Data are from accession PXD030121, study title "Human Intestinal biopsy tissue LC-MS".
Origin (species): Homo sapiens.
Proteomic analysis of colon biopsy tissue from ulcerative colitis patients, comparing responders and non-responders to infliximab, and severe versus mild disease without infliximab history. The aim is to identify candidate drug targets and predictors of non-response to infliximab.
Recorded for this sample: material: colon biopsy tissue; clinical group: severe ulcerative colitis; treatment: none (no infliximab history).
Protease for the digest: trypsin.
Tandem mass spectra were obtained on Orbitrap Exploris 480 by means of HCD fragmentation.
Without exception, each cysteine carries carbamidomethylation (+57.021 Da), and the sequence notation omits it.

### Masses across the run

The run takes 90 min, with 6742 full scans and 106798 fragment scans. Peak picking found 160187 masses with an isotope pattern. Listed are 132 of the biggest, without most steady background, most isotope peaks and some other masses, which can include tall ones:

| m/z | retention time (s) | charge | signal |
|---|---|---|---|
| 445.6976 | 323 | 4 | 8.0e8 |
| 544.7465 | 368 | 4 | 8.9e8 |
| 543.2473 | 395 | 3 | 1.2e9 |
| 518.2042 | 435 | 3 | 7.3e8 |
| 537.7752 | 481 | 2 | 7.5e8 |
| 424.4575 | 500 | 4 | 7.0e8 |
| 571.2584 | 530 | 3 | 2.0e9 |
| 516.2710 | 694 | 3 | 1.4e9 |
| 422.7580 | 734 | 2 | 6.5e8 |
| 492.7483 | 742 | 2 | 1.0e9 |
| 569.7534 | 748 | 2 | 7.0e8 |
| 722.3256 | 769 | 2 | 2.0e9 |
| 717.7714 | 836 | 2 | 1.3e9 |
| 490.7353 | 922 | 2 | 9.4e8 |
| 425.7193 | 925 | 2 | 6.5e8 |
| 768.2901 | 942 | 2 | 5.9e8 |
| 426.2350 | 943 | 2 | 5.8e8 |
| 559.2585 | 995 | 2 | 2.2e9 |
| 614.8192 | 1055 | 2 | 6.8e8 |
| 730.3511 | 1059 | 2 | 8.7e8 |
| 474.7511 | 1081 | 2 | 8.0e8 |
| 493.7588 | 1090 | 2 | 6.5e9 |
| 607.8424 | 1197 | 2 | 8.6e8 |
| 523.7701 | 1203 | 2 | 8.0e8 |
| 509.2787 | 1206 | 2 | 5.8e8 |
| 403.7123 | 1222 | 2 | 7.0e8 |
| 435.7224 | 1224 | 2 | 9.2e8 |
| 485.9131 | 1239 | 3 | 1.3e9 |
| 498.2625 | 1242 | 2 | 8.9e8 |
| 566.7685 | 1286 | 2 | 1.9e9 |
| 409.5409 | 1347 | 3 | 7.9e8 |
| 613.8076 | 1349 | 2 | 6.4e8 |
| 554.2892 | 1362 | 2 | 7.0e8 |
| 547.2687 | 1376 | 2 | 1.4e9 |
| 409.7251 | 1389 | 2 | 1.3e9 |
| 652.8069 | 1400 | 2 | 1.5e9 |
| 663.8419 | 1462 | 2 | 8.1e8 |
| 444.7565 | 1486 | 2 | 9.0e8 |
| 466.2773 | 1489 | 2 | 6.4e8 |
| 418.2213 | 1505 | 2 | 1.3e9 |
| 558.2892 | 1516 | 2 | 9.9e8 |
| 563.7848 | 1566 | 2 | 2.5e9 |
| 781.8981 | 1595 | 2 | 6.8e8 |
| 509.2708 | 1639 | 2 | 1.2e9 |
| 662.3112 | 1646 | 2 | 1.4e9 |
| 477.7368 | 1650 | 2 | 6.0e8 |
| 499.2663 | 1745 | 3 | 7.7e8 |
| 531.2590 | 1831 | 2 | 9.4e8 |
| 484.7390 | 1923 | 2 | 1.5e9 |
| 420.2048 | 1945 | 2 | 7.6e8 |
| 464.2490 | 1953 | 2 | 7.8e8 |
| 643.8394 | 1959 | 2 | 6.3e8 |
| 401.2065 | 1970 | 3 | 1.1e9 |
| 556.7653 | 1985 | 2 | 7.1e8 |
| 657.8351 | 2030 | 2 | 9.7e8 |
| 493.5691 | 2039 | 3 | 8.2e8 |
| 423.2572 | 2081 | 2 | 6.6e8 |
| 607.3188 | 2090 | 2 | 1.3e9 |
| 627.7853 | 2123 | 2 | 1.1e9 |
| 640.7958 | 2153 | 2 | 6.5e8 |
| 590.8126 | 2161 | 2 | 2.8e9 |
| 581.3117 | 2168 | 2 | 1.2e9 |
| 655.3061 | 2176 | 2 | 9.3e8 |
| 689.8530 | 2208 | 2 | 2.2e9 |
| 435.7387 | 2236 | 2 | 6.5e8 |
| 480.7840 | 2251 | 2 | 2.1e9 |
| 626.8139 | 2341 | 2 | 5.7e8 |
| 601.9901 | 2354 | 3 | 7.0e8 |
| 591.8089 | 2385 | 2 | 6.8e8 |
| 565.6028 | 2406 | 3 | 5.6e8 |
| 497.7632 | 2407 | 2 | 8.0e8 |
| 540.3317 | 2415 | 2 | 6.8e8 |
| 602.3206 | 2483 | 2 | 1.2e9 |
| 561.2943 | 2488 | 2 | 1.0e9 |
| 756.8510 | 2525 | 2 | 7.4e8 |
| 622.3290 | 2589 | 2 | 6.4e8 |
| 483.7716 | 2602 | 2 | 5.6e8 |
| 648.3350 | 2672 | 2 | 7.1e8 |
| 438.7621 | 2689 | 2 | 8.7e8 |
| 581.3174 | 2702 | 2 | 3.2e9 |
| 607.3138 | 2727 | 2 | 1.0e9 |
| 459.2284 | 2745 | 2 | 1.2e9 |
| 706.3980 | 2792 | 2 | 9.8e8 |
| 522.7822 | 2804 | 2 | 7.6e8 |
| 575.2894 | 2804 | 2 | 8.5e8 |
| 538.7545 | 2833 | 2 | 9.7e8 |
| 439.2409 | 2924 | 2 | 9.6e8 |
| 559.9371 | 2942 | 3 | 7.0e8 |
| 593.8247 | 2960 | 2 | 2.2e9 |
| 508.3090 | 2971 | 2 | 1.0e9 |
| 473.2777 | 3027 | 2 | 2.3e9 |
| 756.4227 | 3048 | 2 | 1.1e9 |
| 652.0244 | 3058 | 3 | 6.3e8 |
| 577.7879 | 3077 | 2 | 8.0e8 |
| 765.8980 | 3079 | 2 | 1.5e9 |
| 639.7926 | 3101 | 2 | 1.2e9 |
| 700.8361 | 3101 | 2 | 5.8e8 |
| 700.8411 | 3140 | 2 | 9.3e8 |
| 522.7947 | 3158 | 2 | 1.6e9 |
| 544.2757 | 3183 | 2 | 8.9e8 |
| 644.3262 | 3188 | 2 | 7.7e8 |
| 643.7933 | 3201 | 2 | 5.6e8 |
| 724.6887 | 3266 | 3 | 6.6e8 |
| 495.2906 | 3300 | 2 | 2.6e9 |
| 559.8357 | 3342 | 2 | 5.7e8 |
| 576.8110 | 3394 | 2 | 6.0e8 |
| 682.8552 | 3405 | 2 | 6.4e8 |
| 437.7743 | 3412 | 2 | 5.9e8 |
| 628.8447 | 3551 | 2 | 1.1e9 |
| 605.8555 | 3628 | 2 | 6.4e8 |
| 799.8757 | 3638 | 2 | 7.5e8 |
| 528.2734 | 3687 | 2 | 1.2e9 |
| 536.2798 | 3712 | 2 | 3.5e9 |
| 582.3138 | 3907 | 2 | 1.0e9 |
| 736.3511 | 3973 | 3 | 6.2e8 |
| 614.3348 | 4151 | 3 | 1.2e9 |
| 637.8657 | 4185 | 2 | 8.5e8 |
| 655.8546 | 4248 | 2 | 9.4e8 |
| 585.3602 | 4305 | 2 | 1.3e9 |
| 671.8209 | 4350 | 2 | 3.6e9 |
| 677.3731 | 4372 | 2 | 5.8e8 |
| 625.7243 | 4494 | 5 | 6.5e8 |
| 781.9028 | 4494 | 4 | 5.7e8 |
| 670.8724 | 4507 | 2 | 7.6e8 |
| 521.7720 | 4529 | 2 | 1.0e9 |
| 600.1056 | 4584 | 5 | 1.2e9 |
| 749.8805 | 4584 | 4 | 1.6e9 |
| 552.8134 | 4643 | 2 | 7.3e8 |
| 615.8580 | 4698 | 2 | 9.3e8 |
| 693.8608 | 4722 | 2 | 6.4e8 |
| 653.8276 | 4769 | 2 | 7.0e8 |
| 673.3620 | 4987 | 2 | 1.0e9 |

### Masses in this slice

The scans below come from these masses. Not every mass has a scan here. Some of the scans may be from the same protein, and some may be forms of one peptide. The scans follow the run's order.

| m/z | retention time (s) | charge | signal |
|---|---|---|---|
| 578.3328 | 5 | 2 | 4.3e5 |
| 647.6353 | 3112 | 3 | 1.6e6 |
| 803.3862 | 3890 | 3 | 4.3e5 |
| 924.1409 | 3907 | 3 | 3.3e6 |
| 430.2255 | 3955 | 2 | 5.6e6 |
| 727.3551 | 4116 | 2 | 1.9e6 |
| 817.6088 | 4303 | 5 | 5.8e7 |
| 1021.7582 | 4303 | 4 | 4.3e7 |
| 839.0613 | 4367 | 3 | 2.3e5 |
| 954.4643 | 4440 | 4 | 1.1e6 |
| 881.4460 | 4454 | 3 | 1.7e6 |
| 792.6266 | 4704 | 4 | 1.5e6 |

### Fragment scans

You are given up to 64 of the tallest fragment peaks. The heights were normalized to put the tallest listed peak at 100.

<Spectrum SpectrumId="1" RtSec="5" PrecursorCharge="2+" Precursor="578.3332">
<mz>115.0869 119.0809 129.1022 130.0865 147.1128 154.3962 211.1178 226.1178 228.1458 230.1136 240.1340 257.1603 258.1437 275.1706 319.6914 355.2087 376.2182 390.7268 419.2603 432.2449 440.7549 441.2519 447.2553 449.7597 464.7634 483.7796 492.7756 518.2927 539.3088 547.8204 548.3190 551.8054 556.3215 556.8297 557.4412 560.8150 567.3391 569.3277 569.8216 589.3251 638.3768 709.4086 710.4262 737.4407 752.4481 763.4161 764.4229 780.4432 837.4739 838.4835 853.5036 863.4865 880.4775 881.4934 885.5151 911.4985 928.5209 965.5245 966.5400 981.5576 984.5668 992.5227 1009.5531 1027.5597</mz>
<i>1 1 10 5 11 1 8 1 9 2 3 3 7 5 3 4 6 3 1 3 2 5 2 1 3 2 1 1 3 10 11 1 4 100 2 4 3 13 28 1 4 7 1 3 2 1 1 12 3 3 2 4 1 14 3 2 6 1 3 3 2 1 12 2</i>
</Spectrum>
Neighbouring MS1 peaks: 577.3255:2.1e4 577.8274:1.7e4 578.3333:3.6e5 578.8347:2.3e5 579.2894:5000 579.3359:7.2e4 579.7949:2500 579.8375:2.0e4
Putative IDs:
- ARPAK(carb)AAATQK	0.90
Fragment ions:
mz,ion
147.1128,y1
275.1706,y2
376.2182,y3
447.2553,y4
518.2927,y5
589.3251,y6
928.5209,y9
464.7634,y9++
228.1458,b2
567.3391,b5
638.3768,b6
319.6914,b6++
709.4086,b7
355.2087,b7++
780.4432,b8
390.7268,b8++
881.4934,b9
441.2519,b9++
1009.5531,b10
129.1022,y1-H2O
130.0865,y1-NH3
257.1603,y2-H2O
258.1437,y2-NH3
911.4985,y9-NH3
211.1178,b2-NH3
763.4161,b8-NH3
863.4865,b9-H2O
432.2449,b9-H2O++
992.5227,b10-NH3
752.4481,a8
853.5036,a9
981.5576,a10
569.3277,p-H2O++
569.8216,p-NH3++
230.1136,internal-TQ

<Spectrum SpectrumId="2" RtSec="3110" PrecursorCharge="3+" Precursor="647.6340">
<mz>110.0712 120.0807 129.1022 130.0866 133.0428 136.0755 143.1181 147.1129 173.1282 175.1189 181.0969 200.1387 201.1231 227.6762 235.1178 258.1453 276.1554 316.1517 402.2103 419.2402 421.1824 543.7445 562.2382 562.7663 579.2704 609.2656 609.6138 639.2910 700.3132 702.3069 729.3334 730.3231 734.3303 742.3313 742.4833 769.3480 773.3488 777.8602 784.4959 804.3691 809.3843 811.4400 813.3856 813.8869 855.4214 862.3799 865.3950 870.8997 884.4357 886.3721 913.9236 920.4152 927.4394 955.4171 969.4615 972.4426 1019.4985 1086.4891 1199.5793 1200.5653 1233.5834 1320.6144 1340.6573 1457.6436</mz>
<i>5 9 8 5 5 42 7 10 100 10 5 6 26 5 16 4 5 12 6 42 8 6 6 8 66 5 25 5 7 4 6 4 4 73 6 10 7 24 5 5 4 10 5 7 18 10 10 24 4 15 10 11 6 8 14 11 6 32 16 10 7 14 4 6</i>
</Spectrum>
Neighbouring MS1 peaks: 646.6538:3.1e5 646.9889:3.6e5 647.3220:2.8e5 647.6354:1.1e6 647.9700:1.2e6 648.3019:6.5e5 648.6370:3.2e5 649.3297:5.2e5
Putative IDs:
- SLDAPHSTYNLYCPFR	0.99
Fragment ions:
mz,ion
175.1189,y1
419.2402,y3
579.2704,y4
742.3313,y5
855.4214,y6
969.4615,y7
1233.5834,y9
1320.6144,y10
1457.6436,y11
729.3334,y11++
777.8602,y12++
813.3856,y13++
870.8997,y14++
927.4394,y15++
201.1231,b2
316.1517,b3
809.3843,b8
972.4426,b9
1086.4891,b10
543.7445,b10++
1199.5793,b11
402.2103,y3-NH3
562.2382,y4-NH3
769.3480,y12-NH3++
804.3691,y13-H2O++
862.3799,y14-NH3++
173.1282,a2
235.1178,internal-PH
421.1824,internal-DAPH
110.0712,imm(H)
120.0807,imm(F)
133.0428,imm(C(cam))
136.0755,imm(Y)
813.8869,y13++ iso1

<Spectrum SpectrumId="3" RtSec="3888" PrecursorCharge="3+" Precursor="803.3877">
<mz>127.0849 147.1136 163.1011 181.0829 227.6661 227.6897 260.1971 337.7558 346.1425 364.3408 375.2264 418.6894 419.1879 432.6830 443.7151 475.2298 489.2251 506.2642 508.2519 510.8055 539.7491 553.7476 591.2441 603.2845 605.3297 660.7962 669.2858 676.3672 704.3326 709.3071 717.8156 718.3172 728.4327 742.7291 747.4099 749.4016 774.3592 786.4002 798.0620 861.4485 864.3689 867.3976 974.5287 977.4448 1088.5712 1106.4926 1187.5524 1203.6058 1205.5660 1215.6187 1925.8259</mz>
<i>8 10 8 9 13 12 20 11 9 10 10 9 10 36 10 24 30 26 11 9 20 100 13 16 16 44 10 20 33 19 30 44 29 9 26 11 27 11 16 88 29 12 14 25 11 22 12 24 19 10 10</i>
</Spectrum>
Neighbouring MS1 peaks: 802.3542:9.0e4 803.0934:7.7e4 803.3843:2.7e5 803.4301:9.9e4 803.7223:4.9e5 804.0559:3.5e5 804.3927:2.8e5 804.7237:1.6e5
Putative IDs:
- AGGMHHICIEVDNINAAVMDLK	0.99
Fragment ions:
mz,ion
147.1136,y1
260.1971,y2
375.2264,y3
506.2642,y4
605.3297,y5
676.3672,y6
747.4099,y7
861.4485,y8
974.5287,y9
1088.5712,y10
1203.6058,y11
591.2441,b6
704.3326,b7
864.3689,b8
432.6830,b8++
977.4448,b9
489.2251,b9++
1106.4926,b10
553.7476,b10++
1205.5660,b11
603.2845,b11++
660.7962,b12++
717.8156,b13++
774.3592,b14++
1187.5524,b11-H2O
709.3071,b13-NH3++
346.1425,internal-VMD
718.3172,b13++ iso1

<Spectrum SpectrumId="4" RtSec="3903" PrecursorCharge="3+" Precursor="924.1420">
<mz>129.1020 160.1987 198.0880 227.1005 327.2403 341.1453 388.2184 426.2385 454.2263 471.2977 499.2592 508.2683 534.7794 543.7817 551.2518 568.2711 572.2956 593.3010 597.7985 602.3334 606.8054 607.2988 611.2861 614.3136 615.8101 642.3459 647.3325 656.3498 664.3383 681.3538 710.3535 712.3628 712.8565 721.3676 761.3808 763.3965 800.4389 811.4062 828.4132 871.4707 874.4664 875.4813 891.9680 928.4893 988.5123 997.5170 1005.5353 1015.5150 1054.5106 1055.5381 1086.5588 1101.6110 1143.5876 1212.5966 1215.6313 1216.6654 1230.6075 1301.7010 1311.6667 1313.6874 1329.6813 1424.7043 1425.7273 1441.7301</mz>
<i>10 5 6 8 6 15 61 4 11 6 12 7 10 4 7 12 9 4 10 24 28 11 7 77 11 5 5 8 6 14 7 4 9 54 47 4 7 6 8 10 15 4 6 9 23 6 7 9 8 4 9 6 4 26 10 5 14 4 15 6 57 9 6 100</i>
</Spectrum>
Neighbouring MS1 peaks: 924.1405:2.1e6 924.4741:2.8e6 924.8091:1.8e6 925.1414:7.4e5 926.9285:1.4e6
Putative IDs:
- KVVGSMPTAGSAGSVPENLNLFPEPGSK	0.99
Fragment ions:
mz,ion
388.2184,y4
614.3136,y6
761.3808,y7
874.4664,y8
988.5123,y9
1101.6110,y10
1215.6313,y11
1441.7301,y13
721.3676,y13++
327.2403,b3
471.2977,b5
602.3334,b6
800.4389,b8
871.4707,b9
928.4893,b10
1015.5150,b11
508.2683,b11++
1086.5588,b12
543.7817,b12++
1143.5876,b13
572.2956,b13++
1230.6075,b14
615.8101,b14++
1329.6813,b15
891.9680,b19++
1005.5353,b21++
129.1020,y1-H2O
499.2592,y5-H2O
664.3383,y12-NH3++
1424.7043,y13-NH3
712.3628,y13-H2O++
712.8565,y13-NH3++
997.5170,b11-H2O
534.7794,b12-H2O++
1212.5966,b14-H2O
606.8054,b14-H2O++
607.2988,b14-NH3++
1311.6667,b15-H2O
656.3498,b15-H2O++
227.1005,internal-PE
341.1453,internal-PEN
454.2263,internal-PENL
568.2711,internal-PENLN
681.3538,internal-PENLNL

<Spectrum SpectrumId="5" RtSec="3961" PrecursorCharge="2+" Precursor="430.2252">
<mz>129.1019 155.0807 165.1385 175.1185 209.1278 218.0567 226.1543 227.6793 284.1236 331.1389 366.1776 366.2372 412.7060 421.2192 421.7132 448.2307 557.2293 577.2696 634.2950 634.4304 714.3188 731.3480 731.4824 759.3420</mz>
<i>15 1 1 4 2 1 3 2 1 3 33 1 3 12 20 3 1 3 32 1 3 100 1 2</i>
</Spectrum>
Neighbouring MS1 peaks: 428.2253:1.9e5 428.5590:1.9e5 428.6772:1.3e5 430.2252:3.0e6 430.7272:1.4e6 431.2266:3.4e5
Putative IDs:
- KPGGSSGGGR	0.90
Fragment ions:
mz,ion
175.1185,y1
577.2696,y7
634.2950,y8
731.3480,y9
366.1776,y9++
226.1543,b2
714.3188,y9-NH3
209.1278,b2-NH3
421.2192,p-H2O++
421.7132,p-NH3++
155.0807,internal-PG

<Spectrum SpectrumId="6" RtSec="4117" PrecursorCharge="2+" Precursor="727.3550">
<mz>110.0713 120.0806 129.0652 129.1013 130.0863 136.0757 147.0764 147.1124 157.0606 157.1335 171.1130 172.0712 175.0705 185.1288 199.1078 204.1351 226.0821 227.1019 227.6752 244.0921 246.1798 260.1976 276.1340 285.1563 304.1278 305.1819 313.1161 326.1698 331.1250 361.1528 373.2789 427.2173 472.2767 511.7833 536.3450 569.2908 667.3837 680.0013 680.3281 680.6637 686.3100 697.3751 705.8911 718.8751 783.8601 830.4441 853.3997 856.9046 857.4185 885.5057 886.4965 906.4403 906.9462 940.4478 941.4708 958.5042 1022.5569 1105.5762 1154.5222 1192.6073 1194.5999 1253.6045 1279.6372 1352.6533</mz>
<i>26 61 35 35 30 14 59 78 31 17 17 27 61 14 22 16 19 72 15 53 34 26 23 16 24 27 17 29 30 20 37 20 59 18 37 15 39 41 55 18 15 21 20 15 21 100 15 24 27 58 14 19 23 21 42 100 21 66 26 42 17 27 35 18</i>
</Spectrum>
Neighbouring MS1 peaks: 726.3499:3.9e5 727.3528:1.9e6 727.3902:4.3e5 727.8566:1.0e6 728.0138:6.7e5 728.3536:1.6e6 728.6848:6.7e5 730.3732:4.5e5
Putative IDs:
- SSSSFQYMYLLK	0.99
Fragment ions:
mz,ion
147.1124,y1
260.1976,y2
373.2789,y3
536.3450,y4
667.3837,y5
830.4441,y6
958.5042,y7
1105.5762,y8
1192.6073,y9
1279.6372,y10
175.0705,b2
129.1013,y1-H2O
130.0863,y1-NH3
941.4708,y7-NH3
157.0606,b2-H2O
244.0921,b3-H2O
331.1250,b4-H2O
147.0764,a2
276.1340,internal-FQ
120.0806,imm(F)
136.0757,imm(Y)

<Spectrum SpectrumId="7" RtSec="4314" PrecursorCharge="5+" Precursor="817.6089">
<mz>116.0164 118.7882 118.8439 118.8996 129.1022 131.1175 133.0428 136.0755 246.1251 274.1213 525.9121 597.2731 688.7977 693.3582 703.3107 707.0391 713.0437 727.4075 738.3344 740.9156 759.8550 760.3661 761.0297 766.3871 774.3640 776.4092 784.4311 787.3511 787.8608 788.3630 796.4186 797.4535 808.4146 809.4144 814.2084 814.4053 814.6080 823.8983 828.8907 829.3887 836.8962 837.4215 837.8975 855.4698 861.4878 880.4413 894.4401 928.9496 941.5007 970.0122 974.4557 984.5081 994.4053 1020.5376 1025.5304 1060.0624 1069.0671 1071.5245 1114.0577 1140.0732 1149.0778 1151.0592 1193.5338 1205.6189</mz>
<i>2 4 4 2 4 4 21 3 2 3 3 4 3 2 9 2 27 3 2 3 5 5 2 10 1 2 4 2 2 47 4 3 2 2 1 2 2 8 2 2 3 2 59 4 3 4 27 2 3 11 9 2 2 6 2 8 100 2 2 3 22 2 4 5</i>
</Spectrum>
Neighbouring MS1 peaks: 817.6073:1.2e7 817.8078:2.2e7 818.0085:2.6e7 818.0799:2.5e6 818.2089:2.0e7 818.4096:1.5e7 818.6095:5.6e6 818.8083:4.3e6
Putative IDs:
- KAPDAGGCLHADPDLGVLCPTGCQLQEALLQQERPIR	0.90
Fragment ions:
mz,ion
740.9156,y12++
797.4535,y13++
861.4878,y14++
941.5007,y15++
970.0122,y16++
1020.5376,y17++
1069.0671,y18++
713.0437,y18+++
1149.0778,y19++
766.3871,y19+++
1205.6189,y20++
1193.5338,b12
597.2731,b12++
703.3107,b14++
759.8550,b15++
788.3630,b16++
525.9121,b16+++
837.8975,b17++
894.4401,b18++
974.4557,b19++
1060.0624,y18-H2O++
1140.0732,y19-H2O++
828.8907,b17-H2O++
829.3887,b17-NH3++
814.2084,p-NH3^5
246.1251,internal-CL-CO
274.1213,internal-CL
133.0428,imm(C(cam))
814.4053,p-NH3^5 iso1
814.6080,p-NH3^5 iso2

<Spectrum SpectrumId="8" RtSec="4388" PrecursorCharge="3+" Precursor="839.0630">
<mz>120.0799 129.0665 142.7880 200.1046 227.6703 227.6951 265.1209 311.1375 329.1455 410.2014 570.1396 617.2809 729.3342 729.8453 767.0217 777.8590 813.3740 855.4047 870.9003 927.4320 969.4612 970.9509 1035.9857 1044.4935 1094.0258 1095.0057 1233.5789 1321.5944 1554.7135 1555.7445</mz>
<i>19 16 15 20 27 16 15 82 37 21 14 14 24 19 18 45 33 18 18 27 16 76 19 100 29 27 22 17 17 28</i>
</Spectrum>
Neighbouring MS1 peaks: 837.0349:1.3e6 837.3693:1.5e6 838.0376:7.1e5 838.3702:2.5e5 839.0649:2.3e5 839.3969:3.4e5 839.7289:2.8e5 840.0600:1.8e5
Relative to scan 2, the neutral mass is about 574.29 Da heavier. Recurring here: scan 2's y6, y7, y9, y11++, y12++, y13++, y14++ and y15++.
Putative IDs:
- EAQVFSLDAPHSTYNLYCPFR	0.99
Fragment ions:
mz,ion
855.4047,y6
969.4612,y7
1233.5789,y9
617.2809,y9++
729.3342,y11++
1554.7135,y12
777.8590,y12++
813.3740,y13++
870.9003,y14++
927.4320,y15++
970.9509,y16++
1044.4935,y17++
1094.0258,y18++
329.1455,b3
1035.9857,y17-NH3++
311.1375,b3-H2O
410.2014,b4-H2O
200.1046,internal-AQ
120.0799,imm(F)

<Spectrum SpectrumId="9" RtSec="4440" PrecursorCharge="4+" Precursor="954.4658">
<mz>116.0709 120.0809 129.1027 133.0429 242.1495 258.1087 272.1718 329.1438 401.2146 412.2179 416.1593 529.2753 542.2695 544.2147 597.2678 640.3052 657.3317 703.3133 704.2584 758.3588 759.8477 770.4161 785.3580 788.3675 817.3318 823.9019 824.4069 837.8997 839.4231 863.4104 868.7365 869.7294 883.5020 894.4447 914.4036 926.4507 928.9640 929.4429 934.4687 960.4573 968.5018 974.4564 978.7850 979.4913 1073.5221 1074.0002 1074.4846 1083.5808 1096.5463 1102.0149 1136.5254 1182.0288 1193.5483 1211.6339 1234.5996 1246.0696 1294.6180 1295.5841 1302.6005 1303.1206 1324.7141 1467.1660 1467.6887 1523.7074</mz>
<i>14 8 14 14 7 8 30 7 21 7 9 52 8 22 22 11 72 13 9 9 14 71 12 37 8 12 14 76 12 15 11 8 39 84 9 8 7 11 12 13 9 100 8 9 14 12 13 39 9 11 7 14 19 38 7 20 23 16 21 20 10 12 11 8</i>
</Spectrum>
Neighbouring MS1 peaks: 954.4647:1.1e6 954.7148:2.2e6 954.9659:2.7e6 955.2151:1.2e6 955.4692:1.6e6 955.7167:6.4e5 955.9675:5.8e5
Against scan 7, this peptide measures about 269.17 Da lighter. Shared peaks include that scan's b12, b12++, b14++, b15++, b16++, b17++, b18++ and b19++. Moved by the same mass, divided by the ion's charge: that scan's y18++ to 934.4687 (y16++ here).
Putative IDs:
- KAPDAGGCLHADPDLGVLCPTGCQLQEALLQQERP	0.99
Fragment ions:
mz,ion
116.0709,y1
272.1718,y2
401.2146,y3
529.2753,y4
657.3317,y5
770.4161,y6
883.5020,y7
1083.5808,y9
1211.6339,y10
1324.7141,y11
934.4687,y16++
412.2179,b4
1193.5483,b12
597.2678,b12++
703.3133,b14++
759.8477,b15++
788.3675,b16++
837.8997,b17++
894.4447,b18++
974.4564,b19++
1073.5221,b21++
1102.0149,b22++
1182.0288,b23++
1246.0696,b24++
1302.6005,b25++
868.7365,b25+++
640.3052,y5-NH3
1303.1206,y23-NH3++
242.1495,internal-QL
258.1087,internal-QE
329.1438,internal-QEA
416.1593,internal-CPTG
542.2695,internal-QQER
544.2147,internal-PTGCQ
133.0429,imm(C(cam))

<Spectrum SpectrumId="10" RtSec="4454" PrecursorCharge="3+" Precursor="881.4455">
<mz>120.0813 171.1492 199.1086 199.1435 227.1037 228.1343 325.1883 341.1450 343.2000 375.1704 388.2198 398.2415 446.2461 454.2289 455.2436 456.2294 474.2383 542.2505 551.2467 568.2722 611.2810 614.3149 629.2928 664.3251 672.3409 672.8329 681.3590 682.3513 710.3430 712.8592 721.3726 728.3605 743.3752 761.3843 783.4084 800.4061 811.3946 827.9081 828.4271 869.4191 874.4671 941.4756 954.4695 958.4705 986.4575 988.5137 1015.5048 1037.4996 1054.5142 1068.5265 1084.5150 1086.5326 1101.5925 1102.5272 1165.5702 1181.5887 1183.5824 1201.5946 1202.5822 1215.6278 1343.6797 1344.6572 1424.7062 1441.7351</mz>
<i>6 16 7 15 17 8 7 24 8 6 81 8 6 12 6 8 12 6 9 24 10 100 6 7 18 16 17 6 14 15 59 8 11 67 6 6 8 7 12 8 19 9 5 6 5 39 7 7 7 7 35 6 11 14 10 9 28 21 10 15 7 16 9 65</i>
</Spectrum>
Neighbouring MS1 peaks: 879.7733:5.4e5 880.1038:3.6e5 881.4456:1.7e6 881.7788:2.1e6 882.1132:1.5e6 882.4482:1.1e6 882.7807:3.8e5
Against scan 4, the neutral mass is about 128.09 Da lighter. Recurring here: scan 4's y6, y7, y8, y9, y10, y11, y13 and y13++. Moved by the same mass: that scan's b5 to 343.2000 (b4 here), b6 to 474.2383 (b5 here), b8 to 672.3409 (b7 here), b9 to 743.3752 (b8 here), b10 to 800.4061 (b9 here).
Putative IDs:
- VVGSMPTAGSAGSVPENLNLFPEPGSK	0.99
Fragment ions:
mz,ion
388.2198,y4
614.3149,y6
761.3843,y7
874.4671,y8
988.5137,y9
1101.5925,y10
1215.6278,y11
1441.7351,y13
721.3726,y13++
199.1435,b2
343.2000,b4
474.2383,b5
672.3409,b7
743.3752,b8
800.4061,b9
958.4705,b11
1015.5048,b12
1102.5272,b13
1201.5946,b14
664.3251,y12-NH3++
1424.7062,y13-NH3
712.8592,y13-NH3++
941.4756,y19-H2O++
325.1883,b4-H2O
456.2294,b5-H2O
869.4191,b10-H2O
1084.5150,b13-H2O
1183.5824,b14-H2O
171.1492,a2
446.2461,a5
199.1086,internal-PT
227.1037,internal-PE
228.1343,internal-NL
341.1450,internal-PEN
375.1704,internal-VGSM
454.2289,internal-PENL
568.2722,internal-PENLN
681.3590,internal-PENLNL
120.0813,imm(F)

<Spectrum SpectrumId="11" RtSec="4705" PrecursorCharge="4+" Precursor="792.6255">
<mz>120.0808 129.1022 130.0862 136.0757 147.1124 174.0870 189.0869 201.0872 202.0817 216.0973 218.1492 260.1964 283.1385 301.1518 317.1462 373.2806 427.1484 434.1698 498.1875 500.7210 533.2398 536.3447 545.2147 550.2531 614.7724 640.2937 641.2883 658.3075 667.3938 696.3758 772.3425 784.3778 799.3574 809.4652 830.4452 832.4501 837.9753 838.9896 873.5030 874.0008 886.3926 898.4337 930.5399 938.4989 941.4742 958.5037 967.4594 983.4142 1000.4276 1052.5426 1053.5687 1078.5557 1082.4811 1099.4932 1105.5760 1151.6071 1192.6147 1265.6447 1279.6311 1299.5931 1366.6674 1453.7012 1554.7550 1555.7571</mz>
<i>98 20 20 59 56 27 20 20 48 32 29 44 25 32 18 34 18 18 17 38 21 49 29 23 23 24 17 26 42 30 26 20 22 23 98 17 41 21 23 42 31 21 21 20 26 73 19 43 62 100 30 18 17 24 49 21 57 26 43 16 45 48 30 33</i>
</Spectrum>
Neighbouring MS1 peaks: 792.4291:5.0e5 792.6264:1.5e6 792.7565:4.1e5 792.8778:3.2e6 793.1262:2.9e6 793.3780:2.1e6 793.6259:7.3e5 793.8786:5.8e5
Against scan 6, the neutral mass is about 1713.78 Da heavier. Shared peaks include scan 6's y3, y4, y5, y6, y7, y8, y9 and y10.
Putative IDs:
- NSVDELNNNVEAVSQTSSSSFQYMYLLK	0.99
Fragment ions:
mz,ion
147.1124,y1
260.1964,y2
373.2806,y3
536.3447,y4
667.3938,y5
830.4452,y6
958.5037,y7
1105.5760,y8
1192.6147,y9
1279.6311,y10
1366.6674,y11
1453.7012,y12
1554.7550,y13
202.0817,b2
301.1518,b3
545.2147,b5
658.3075,b6
772.3425,b7
886.3926,b8
1000.4276,b9
1099.4932,b10
1299.5931,b12
129.1022,y1-H2O
130.0862,y1-NH3
941.4742,y7-NH3
283.1385,b3-H2O
640.2937,b6-H2O
641.2883,b6-NH3
983.4142,b9-NH3
1082.4811,b10-NH3
174.0870,a2
189.0869,internal-TS
201.0872,internal-EA
216.0973,internal-SQ
317.1462,internal-SQT
120.0808,imm(F)
136.0757,imm(Y)
1555.7571,y13 iso1

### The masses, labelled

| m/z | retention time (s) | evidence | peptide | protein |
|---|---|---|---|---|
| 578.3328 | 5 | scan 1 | ARPAK(carb)AAATQK | FGB |
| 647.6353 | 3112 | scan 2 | SLDAPHSTYNLYCPFR | STXBP2 |
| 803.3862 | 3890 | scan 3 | AGGMHHICIEVDNINAAVMDLK | MCEE |
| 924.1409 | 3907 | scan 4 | KVVGSMPTAGSAGSVPENLNLFPEPGSK | SMAP2 |
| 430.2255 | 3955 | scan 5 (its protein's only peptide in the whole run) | KPGGSSGGGR | SLCO3A1 (rests on one peptide) |
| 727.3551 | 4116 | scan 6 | SSSSFQYMYLLK | FGB |
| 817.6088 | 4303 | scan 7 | KAPDAGGCLHADPDLGVLCPTGCQLQEALLQQERPIR | FGB |
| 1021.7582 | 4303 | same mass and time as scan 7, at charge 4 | KAPDAGGCLHADPDLGVLCPTGCQLQEALLQQERPIR | FGB |
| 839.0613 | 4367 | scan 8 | EAQVFSLDAPHSTYNLYCPFR | STXBP2 |
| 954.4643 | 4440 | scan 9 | KAPDAGGCLHADPDLGVLCPTGCQLQEALLQQERP | FGB |
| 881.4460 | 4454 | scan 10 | VVGSMPTAGSAGSVPENLNLFPEPGSK | SMAP2 |
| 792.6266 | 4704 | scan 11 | NSVDELNNNVEAVSQTSSSSFQYMYLLK | FGB |

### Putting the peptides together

- Scans 1, 6, 7, 9 and 11: 5 peptides of Fibrinogen beta chain (FGB, P02675). These scans cover residues 73-83 and 88-152 of its 491 residues.
- Scans 2 and 8: 2 peptides of Syntaxin-binding protein 2 (STXBP2, Q15833). These scans cover residues 141-161 of its 593 residues.
- Scans 4 and 10: 2 peptides of Stromal membrane-associated protein 2 (SMAP2, Q8WU79). These scans cover residues 227-254 of its 429 residues.